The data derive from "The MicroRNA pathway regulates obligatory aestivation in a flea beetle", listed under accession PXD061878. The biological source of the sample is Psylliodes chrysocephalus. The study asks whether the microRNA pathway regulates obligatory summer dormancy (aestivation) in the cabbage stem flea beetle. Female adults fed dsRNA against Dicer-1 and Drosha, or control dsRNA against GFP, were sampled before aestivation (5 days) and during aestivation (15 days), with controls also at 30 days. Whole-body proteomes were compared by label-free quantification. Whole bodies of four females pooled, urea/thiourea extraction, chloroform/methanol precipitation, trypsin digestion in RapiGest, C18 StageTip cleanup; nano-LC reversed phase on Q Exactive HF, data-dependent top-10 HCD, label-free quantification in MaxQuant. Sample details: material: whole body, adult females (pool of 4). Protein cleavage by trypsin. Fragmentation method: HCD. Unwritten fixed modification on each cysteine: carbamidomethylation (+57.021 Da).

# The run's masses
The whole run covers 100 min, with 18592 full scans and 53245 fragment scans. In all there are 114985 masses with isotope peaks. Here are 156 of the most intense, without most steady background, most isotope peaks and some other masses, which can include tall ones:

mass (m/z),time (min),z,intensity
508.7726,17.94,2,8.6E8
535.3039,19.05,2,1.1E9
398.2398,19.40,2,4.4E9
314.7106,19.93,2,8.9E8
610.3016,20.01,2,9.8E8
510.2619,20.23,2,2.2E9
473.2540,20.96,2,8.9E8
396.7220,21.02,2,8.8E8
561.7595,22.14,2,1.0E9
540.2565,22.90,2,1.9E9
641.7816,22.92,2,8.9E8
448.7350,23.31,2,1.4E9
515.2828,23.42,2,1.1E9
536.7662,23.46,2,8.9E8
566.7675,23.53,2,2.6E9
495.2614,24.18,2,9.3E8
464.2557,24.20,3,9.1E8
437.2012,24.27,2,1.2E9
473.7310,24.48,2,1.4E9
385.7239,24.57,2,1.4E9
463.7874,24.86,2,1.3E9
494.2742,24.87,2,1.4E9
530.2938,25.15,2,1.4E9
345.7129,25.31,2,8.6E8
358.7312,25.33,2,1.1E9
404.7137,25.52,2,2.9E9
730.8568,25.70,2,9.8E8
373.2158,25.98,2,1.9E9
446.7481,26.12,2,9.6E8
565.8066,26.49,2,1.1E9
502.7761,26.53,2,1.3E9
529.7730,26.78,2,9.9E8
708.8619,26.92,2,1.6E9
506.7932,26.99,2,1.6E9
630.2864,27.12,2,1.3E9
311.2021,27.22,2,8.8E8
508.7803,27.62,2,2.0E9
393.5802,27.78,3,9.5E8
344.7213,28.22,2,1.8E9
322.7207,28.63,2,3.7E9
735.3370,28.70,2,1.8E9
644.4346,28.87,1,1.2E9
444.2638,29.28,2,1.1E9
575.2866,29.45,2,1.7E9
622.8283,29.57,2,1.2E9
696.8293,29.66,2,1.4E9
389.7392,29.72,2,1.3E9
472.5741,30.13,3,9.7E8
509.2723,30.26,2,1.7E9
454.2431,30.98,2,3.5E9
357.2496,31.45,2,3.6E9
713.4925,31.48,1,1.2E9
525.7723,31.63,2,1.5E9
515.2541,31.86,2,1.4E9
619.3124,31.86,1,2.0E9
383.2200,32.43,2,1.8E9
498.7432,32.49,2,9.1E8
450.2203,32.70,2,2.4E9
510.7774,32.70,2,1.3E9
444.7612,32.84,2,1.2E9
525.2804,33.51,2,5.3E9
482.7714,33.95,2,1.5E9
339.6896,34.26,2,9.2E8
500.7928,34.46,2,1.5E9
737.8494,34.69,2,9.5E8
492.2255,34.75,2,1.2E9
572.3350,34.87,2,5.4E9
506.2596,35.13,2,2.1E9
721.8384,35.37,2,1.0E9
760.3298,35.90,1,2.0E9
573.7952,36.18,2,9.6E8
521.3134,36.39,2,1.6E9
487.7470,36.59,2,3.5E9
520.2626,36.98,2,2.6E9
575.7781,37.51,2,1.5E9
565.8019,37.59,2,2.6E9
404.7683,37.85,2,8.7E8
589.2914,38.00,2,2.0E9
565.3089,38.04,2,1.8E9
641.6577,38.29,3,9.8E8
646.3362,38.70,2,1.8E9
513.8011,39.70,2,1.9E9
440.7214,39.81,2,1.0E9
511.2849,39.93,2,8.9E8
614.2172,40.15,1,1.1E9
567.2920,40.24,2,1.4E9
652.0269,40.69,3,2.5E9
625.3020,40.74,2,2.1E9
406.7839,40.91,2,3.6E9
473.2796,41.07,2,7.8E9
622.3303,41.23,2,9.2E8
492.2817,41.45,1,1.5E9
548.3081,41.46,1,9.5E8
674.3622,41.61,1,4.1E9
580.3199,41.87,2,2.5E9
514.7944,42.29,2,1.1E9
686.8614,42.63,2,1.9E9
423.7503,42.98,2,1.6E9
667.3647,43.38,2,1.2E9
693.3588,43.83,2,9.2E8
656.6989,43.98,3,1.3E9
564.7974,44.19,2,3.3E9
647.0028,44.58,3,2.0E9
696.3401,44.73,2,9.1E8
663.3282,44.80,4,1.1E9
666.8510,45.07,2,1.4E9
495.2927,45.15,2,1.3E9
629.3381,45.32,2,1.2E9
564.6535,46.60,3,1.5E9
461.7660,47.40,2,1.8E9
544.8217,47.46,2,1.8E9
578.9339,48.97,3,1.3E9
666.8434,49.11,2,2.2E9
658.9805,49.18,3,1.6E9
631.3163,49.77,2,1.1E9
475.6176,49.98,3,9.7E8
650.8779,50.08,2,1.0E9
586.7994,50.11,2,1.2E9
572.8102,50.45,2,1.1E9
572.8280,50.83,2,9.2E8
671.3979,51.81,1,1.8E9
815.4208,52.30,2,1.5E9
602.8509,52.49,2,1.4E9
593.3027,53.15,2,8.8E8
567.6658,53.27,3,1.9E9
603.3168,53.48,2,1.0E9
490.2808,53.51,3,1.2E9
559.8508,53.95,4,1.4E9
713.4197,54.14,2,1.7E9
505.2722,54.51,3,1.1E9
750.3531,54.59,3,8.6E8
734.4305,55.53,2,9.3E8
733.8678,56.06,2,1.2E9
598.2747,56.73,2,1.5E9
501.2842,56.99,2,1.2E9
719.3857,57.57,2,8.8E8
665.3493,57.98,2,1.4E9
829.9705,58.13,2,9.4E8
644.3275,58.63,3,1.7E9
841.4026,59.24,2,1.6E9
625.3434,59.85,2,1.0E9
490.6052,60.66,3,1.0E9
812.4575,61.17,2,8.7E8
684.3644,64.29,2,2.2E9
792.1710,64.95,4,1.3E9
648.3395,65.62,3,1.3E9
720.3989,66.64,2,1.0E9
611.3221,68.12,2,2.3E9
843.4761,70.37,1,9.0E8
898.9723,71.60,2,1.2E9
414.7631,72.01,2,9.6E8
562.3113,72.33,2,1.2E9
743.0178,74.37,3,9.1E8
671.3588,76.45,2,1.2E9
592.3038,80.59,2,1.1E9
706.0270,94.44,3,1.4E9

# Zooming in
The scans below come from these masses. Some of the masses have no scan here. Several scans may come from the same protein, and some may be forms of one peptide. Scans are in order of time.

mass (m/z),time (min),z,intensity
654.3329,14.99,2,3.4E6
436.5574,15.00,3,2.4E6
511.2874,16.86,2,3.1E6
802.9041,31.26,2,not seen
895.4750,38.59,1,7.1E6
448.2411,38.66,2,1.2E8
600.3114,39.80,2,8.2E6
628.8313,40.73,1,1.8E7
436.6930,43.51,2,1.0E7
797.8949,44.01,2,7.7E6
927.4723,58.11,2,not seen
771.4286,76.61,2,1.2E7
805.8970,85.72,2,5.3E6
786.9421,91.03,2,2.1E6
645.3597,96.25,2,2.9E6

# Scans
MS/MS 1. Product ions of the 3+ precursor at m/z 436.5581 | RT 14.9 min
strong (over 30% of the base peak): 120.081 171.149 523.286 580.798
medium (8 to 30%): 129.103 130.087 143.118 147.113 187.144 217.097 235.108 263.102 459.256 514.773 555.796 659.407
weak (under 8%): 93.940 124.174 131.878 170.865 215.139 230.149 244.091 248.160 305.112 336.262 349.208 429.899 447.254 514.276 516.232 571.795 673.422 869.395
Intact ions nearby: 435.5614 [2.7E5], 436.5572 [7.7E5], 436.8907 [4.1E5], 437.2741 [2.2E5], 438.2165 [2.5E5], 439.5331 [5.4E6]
Likeliest peptide: FDQSRPVETTK (99%)
From: Ras-related protein Rab-1A (PSYICH_LOCUS10972, A0A9P0GD10)
Fragment assignments: 120.08 [imm(F)] | 580.80 [y10^2] | 523.29 [y9^2] | 129.10 [y1-H2O] | 147.11 [y1] | 514.77 [y9-NH3^2] | 235.11 [a2] | 459.26 [y8^2] | 263.10 [b2] | 130.09 [y1-NH3] | 248.16 [y2] | 349.21 [y3] | 230.15 [y2-H2O] | 514.28 [y9-H2O^2] | 571.80 [y10-H2O^2] | 244.09 [DQ internal]

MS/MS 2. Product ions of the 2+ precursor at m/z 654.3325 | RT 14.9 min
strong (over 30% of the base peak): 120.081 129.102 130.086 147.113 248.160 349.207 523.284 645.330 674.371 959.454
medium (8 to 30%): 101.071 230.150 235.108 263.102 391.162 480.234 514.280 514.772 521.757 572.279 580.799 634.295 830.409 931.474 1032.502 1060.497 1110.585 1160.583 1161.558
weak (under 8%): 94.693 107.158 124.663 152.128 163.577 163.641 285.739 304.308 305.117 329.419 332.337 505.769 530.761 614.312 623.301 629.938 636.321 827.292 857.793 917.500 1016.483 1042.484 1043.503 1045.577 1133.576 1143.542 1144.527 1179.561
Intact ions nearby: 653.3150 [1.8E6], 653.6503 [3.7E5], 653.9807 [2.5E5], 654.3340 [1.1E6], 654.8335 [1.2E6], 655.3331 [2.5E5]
The same neutral mass as scan 1, at another charge and at about the same time. Shared peaks include that scan's b2, y1, y2, y3, y9^2 and y10^2.
Likeliest peptide: FDQSRPVETTK (99%)
From: Ras-related protein Rab-1A (PSYICH_LOCUS10972, A0A9P0GD10)
Fragment assignments: 523.28 [y9^2] | 147.11 [y1] | 645.33 [parent-H2O^2] | 129.10 [y1-H2O] | 248.16 [y2] | 120.08 [imm(F)] | 130.09 [y1-NH3] | 959.45 [b8] | 349.21 [y3] | 674.37 [y6] | 1060.50 [b9] | 1161.56 [b10] | 634.30 [b5] | 514.77 [y9-NH3^2] | 263.10 [b2] | 572.28 [b10-H2O^2] | 580.80 [y10^2] | 235.11 [a2] | 521.76 [b9-H2O^2] | 514.28 [y9-H2O^2] | 230.15 [y2-H2O] | 101.07 [imm(Q)] | 830.41 [b7] | 1160.58 [y10] | 480.23 [b8^2] | 391.16 [b3] | 1045.58 [y9] | 530.76 [b9^2] | 917.50 [y8] | 1042.48 [b9-H2O] | 1143.54 [b10-H2O] | 1144.53 [b10-NH3]

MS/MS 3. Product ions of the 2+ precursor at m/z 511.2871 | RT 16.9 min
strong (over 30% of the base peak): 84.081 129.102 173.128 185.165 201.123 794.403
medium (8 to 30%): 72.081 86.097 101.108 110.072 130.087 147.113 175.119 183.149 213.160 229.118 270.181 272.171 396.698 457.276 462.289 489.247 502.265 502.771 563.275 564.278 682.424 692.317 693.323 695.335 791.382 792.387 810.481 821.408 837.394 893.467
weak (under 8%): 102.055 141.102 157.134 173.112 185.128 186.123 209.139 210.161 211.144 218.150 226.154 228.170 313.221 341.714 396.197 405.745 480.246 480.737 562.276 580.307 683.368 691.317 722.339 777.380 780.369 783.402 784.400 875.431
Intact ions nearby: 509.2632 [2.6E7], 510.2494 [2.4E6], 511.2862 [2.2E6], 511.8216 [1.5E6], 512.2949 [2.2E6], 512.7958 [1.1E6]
Likeliest peptide: KVVDFNTAK (99%)
From: Ras-related protein Rab-1A (PSYICH_LOCUS10972, A0A9P0GD10)
Fragment assignments: 129.10 [y1-H2O] | 84.08 [imm(K-NH3)] | 201.12 [y2-NH3] | 794.40 [y7] | 147.11 [y1] | 72.08 [imm(V)] | 502.77 [parent-NH3^2] | 893.47 [y8] | 563.28 [y5-NH3] | 130.09 [y1-NH3] | 101.11 [a1] | 695.34 [y6] | 211.14 [b2-NH3] | 228.17 [b2] | 580.31 [y5] | 218.15 [y2] | 210.16 [b2-H2O] | 777.38 [y7-NH3]

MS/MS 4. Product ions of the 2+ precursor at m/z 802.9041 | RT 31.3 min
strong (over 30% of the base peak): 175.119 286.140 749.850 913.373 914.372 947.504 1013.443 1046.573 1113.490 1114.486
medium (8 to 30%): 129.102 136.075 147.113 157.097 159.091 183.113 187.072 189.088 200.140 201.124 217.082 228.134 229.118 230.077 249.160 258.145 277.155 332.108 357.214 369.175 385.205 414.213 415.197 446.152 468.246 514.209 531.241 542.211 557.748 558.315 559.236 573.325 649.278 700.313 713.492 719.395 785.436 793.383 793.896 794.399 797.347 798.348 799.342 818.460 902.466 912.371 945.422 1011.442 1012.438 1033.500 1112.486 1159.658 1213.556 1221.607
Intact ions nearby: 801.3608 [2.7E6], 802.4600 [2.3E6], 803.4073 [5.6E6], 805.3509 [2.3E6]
Likeliest peptide: SEDNIVEVSEDLKK (99%)
From: La protein (PSYICH_LOCUS9032, A0A9P0GGI2)
Fragment assignments: 1046.57 [y9] | 947.50 [y8] | 559.24 [b5] | 446.15 [b4] | 129.10 [y1-H2O] | 217.08 [b2] | 719.40 [y6] | 531.24 [a5] | 357.21 [DLK internal] | 818.46 [y7] | 147.11 [y1] | 542.21 [b5-NH3] | 332.11 [b3] | 794.40 [parent-NH3^2] | 189.09 [a2] | 1159.66 [y10] | 793.90 [parent-H2O^2]

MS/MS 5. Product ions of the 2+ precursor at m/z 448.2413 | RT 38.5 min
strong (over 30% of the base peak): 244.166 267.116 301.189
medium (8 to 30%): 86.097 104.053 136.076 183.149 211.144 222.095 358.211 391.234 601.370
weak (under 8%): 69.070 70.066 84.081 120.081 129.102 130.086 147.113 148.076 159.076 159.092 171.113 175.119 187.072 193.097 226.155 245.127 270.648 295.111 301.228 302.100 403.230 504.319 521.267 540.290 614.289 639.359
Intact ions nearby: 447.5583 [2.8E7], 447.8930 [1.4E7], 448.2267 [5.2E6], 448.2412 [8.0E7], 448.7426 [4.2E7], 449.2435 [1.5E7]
Likeliest peptide: MYPIFPK (99%)
From: NADH dehydrogenase [ubiquinone] 1 beta subcomplex subunit 1 (PSYICH_LOCUS6183, A0A9P0CPG6)
Fragment assignments: 267.12 [a2] | 244.17 [y2] | 301.19 [y5^2] | 601.37 [y5] | 86.10 [imm(L/I)] | 104.05 [imm(M)] | 391.23 [y3] | 211.14 [PI internal] | 136.08 [imm(Y)] | 183.15 [PI-CO internal] | 358.21 [PIF internal] | 295.11 [b2] | 70.07 [imm(P)] | 147.11 [y1] | 226.16 [y2-H2O] | 504.32 [y4] | 129.10 [y1-H2O] | 84.08 [imm(K-NH3)] | 130.09 [y1-NH3] | 120.08 [imm(F)] | 245.13 [FP internal]

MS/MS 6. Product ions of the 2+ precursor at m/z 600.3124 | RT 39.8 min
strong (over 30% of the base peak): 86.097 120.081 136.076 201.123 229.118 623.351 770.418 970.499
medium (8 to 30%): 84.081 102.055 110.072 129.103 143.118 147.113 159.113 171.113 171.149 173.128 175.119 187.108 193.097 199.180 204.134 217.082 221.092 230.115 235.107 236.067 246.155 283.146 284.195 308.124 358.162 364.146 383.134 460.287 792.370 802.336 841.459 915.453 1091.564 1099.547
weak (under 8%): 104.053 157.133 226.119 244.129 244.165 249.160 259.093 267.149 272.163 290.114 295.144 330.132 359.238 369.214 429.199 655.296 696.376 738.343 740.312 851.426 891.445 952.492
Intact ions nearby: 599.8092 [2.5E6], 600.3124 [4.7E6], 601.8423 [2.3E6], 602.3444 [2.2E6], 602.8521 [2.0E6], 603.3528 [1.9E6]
Likeliest peptide: VEEAFYTLAR via the M+1 peak (99%)
From: a variant or close relative of Ras-related protein Rab-1A (PSYICH_LOCUS10972, A0A9P0GD10)
Fragment assignments: 201.12 [a2] | 136.08 [imm(Y)] | 229.12 [b2] | 970.50 [y8] | 86.10 [imm(L/I)] | 623.35 [y5] | 120.08 [imm(F)] | 770.42 [y6] | 841.46 [y7] | 175.12 [y1] | 460.29 [y4] | 358.16 [b3] | 1099.55 [y9] | 102.06 [imm(E)] | 246.16 [y2] | 359.24 [y3] | 952.49 [y8-H2O] | 259.09 [EE internal] | 330.13 [EEA internal] | 429.20 [b4]

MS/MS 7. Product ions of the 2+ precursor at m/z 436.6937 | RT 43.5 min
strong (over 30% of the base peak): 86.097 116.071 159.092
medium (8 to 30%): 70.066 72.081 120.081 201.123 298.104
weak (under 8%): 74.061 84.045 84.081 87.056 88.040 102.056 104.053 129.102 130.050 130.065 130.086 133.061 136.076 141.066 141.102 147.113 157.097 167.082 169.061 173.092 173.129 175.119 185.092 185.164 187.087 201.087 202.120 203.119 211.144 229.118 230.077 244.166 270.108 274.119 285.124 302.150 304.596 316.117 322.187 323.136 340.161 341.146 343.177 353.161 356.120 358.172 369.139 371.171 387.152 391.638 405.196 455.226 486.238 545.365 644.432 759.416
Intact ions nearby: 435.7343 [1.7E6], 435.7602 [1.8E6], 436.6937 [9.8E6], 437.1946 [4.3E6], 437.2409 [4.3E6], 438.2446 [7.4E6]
Likeliest peptide: EGEAPSWP (65%)
From: NADH dehydrogenase [ubiquinone] 1 beta subcomplex subunit 1 (PSYICH_LOCUS6183, A0A9P0CPG6), if the peptide is right
Fragment assignments: 116.07 [y1] | 159.09 [imm(W)] | 70.07 [imm(P)] | 298.10 [b3-H2O] | 369.14 [b4-H2O] | 185.09 [PS internal] | 169.06 [b2-H2O] | 371.17 [y3-H2O] | 157.10 [PS-CO internal] | 102.06 [a1] | 167.08 [PS-H2O internal] | 302.15 [y2] | 201.09 [EA internal] | 173.09 [EA-CO internal] | 274.12 [SW internal] | 486.24 [y4] | 316.12 [b3] | 84.05 [imm(E-H2O)] | 387.15 [b4]

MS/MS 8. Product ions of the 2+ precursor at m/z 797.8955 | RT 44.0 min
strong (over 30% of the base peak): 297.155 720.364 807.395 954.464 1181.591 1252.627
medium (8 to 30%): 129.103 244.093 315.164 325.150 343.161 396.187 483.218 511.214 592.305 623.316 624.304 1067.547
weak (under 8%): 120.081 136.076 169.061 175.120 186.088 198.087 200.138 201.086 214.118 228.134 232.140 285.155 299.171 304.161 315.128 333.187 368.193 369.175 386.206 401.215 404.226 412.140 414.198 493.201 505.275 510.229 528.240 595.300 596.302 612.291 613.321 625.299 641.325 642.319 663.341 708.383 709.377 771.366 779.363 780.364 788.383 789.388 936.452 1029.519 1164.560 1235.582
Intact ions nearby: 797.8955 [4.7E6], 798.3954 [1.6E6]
Likeliest peptide: EGGVANLFSGASTATGR (99%)
From: Mitochondrial dicarboxylate carrier (PSYICH_LOCUS9761, A0A9P0CWY4)
Fragment assignments: 954.46 [y10] | 807.40 [y9] | 1181.59 [y12] | 720.36 [y8] | 1252.63 [y13] | 1067.55 [y11] | 511.21 [b6-NH3] | 325.15 [b4-H2O] | 623.32 [b7-H2O] | 396.19 [b5-H2O] | 244.09 [b3] | 592.31 [y6] | 315.16 [a4] | 624.30 [b7-NH3] | 343.16 [b4] | 663.34 [y7] | 175.12 [y1] | 641.33 [b7] | 510.23 [b6-H2O] | 414.20 [b5] | 333.19 [y3] | 386.21 [a5] | 404.23 [y4] | 505.28 [y5] | 232.14 [y2] | 285.16 [VAN internal] | 789.39 [parent-NH3^2] | 186.09 [AN internal] | 228.13 [NL internal] | 771.37 [b8-NH3] | 528.24 [b6] | 299.17 [ANL internal] | 169.06 [b2-H2O] | 120.08 [imm(F)] | 214.12 [GGV internal] | 936.45 [y10-H2O] | 1164.56 [y12-NH3] | 200.14 [NL-CO internal]

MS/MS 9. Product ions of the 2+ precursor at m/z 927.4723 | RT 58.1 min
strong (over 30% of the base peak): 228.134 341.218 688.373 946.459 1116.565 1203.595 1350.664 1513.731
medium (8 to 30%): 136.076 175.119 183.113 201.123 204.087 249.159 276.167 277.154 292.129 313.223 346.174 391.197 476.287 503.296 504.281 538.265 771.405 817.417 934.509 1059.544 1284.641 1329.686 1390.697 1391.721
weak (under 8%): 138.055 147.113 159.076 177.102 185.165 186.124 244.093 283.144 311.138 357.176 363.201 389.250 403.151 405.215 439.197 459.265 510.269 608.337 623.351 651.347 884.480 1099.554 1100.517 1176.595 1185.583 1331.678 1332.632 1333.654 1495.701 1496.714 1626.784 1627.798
Likeliest peptide: GAVIYFSGLEEGQNLTR (99%)
From: La protein (PSYICH_LOCUS9032, A0A9P0GGI2)
Fragment assignments: 228.13 [b3] | 1203.60 [y11] | 1350.66 [y12] | 1513.73 [y13] | 1116.57 [y10] | 946.46 [y8] | 341.22 [b4] | 688.37 [y6] | 817.42 [y7] | 1059.54 [y9] | 313.22 [a4] | 504.28 [b5] | 175.12 [y1] | 136.08 [imm(Y)] | 276.17 [y2] | 476.29 [a5] | 249.16 [IY-CO internal] | 292.13 [FSG internal] | 503.30 [y4] | 277.15 [IY internal] | 283.14 [YF-CO internal] | 651.35 [b6] | 1185.58 [y11-H2O] | 405.22 [FSGL internal] | 1496.71 [y13-NH3] | 389.25 [y3] | 311.14 [YF internal] | 1333.65 [b13-H2O] | 623.35 [a6]

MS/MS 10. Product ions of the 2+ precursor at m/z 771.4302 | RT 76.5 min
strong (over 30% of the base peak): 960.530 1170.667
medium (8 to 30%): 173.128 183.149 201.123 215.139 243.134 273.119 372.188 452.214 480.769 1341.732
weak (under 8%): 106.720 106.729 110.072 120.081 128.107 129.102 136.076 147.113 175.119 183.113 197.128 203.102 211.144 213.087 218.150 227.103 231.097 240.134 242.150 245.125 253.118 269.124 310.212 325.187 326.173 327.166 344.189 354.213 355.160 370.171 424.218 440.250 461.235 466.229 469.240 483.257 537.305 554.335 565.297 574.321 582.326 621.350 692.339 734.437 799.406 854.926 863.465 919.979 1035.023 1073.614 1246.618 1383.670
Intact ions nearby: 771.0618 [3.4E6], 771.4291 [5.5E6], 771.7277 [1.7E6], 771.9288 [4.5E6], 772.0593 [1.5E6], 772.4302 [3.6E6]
Likeliest peptide: VTGNPLPEIFWLR (75%)
Fragment assignments: 960.53 [y7] | 1170.67 [y9] | 215.14 [EI-CO internal] | 201.12 [b2] | 183.15 [PL-CO internal] | 372.19 [b4] | 243.13 [EI internal] | 452.21 [b5-NH3] | 480.77 [y7^2] | 173.13 [a2] | 273.12 [TGN internal] | 1341.73 [y11] | 211.14 [PL internal] | 565.30 [b6-NH3] | 240.13 [b3-H2O] | 734.44 [y5] | 469.24 [b5] | 1073.61 [y8] | 175.12 [y1] | 269.12 [GNP internal] | 582.33 [b6] | 621.35 [y4] | 355.16 [b4-NH3] | 120.08 [imm(F)] | 325.19 [NPL internal] | 227.10 [PE internal] | 183.11 [b2-H2O] | 370.17 [TGNP internal]

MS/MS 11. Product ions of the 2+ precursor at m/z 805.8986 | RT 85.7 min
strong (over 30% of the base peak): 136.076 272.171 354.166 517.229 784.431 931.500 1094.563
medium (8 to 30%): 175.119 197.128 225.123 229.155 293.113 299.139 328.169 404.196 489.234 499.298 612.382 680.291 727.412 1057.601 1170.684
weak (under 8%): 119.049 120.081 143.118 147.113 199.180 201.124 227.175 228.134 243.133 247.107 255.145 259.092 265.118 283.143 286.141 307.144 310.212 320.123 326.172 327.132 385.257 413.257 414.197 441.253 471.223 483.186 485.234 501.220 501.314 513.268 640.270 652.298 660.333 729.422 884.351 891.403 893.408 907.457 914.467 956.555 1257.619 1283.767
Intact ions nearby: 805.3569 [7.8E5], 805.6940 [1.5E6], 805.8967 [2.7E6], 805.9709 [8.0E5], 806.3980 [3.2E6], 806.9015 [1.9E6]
Likeliest peptide: [Gln->pyro-Glu]-QIEYYFGDINLPR (99%)
From: La protein (PSYICH_LOCUS9032, A0A9P0GGI2)
Fragment assignments: 136.08 [imm(Y)] | 931.50 [y8] | 784.43 [y7] | 354.17 [b3] | 517.23 [b4] | 272.17 [y2] | 1094.56 [y9] | 612.38 [y5] | 225.12 [b2] | 489.23 [a4] | 197.13 [a2] | 499.30 [y4] | 293.11 [EY internal] | 299.14 [YY-CO internal] | 727.41 [y6] | 680.29 [b5] | 175.12 [y1] | 120.08 [imm(F)] | 385.26 [y3] | 255.15 [y2-NH3] | 326.17 [a3] | 1257.62 [y10] | 265.12 [EY-CO internal] | 327.13 [YY internal] | 286.14 [GDI internal] | 483.19 [YFGD internal] | 320.12 [FGD internal] | 228.13 [IN internal] | 652.30 [a5] | 914.47 [y8-NH3] | 243.13 [IE internal]

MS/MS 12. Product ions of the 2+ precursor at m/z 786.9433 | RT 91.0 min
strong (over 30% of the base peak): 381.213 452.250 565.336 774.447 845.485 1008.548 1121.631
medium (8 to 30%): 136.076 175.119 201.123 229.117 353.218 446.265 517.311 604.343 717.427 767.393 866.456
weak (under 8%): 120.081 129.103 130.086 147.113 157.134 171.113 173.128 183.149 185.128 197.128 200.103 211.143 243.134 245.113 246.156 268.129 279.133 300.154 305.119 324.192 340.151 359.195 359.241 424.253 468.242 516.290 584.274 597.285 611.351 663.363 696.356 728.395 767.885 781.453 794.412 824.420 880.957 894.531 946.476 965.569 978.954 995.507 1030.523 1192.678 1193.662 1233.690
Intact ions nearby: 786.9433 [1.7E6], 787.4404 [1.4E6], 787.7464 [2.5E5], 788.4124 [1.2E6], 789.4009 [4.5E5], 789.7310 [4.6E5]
Likeliest peptide: [Gln->pyro-Glu]-QGVLALYAGLSASLAR (99%)
From: Mitochondrial dicarboxylate carrier (PSYICH_LOCUS9761, A0A9P0CWY4)
Fragment assignments: 452.25 [b5] | 381.21 [b4] | 1008.55 [y10] | 845.49 [y9] | 774.45 [y8] | 565.34 [b6] | 1121.63 [y11] | 353.22 [a4] | 604.34 [y6] | 136.08 [imm(Y)] | 175.12 [y1] | 201.12 [LS internal] | 517.31 [y5] | 717.43 [y7] | 185.13 [LA internal] | 1192.68 [y12] | 157.13 [LA-CO internal] | 728.40 [b7] | 424.25 [a5] | 359.24 [y3] | 173.13 [LS-CO internal] | 246.16 [y2] | 171.11 [GL internal] | 268.13 [b3] | 359.20 [LSAS internal]

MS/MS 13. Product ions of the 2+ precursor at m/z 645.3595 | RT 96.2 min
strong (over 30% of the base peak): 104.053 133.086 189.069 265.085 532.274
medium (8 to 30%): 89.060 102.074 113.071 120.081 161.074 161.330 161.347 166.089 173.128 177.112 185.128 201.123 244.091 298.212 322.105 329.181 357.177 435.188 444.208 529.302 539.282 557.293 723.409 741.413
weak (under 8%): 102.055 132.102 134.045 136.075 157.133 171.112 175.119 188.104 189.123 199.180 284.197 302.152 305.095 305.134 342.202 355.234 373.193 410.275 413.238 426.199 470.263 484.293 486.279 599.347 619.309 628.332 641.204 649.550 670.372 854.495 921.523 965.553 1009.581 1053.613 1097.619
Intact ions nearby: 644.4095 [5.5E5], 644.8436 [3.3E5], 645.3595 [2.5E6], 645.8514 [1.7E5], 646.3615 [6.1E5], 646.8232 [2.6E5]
Likeliest peptide: not identified

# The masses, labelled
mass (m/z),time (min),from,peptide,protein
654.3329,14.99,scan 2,FDQSRPVETTK,Ras-related protein Rab-1A (A0A9P0GD10)
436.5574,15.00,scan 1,FDQSRPVETTK,Ras-related protein Rab-1A (A0A9P0GD10)
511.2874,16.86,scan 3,KVVDFNTAK,Ras-related protein Rab-1A (A0A9P0GD10)
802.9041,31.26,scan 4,SEDNIVEVSEDLKK,La protein (A0A9P0GGI2)
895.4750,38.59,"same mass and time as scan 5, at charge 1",MYPIFPK,NADH dehydrogenase [ubiquinone] 1 beta subcomplex subunit 1 (A0A9P0CPG6)
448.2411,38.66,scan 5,MYPIFPK,NADH dehydrogenase [ubiquinone] 1 beta subcomplex subunit 1 (A0A9P0CPG6)
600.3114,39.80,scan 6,VEEAFYTLAR via the M+1 peak,a variant or close relative of Ras-related protein Rab-1A (A0A9P0GD10)
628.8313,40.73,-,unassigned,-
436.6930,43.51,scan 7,EGEAPSWP (uncertain),"NADH dehydrogenase [ubiquinone] 1 beta subcomplex subunit 1 (A0A9P0CPG6), if the peptide is right"
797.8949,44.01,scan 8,EGGVANLFSGASTATGR,Mitochondrial dicarboxylate carrier (A0A9P0CWY4)
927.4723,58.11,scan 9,GAVIYFSGLEEGQNLTR,La protein (A0A9P0GGI2)
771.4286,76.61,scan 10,VTGNPLPEIFWLR (uncertain),-
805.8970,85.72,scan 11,[Gln->pyro-Glu]-QIEYYFGDINLPR,La protein (A0A9P0GGI2)
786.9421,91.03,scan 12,[Gln->pyro-Glu]-QGVLALYAGLSASLAR,Mitochondrial dicarboxylate carrier (A0A9P0CWY4)
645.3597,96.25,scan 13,unassigned,-

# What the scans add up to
- Scans 1, 2, 3 and 6: 3 peptides of Ras-related protein Rab-1A (PSYICH_LOCUS10972, A0A9P0GD10) or of its close relatives.
- Scans 4, 9 and 11: 3 peptides of La protein (PSYICH_LOCUS9032, A0A9P0GGI2). These scans cover residues 12-24, 67-80 and 218-234 of its 344 residues.
- Scans 8 and 12: 2 peptides of Mitochondrial dicarboxylate carrier (PSYICH_LOCUS9761, A0A9P0CWY4). These scans cover residues 56-71 and 150-166 of its 283 residues.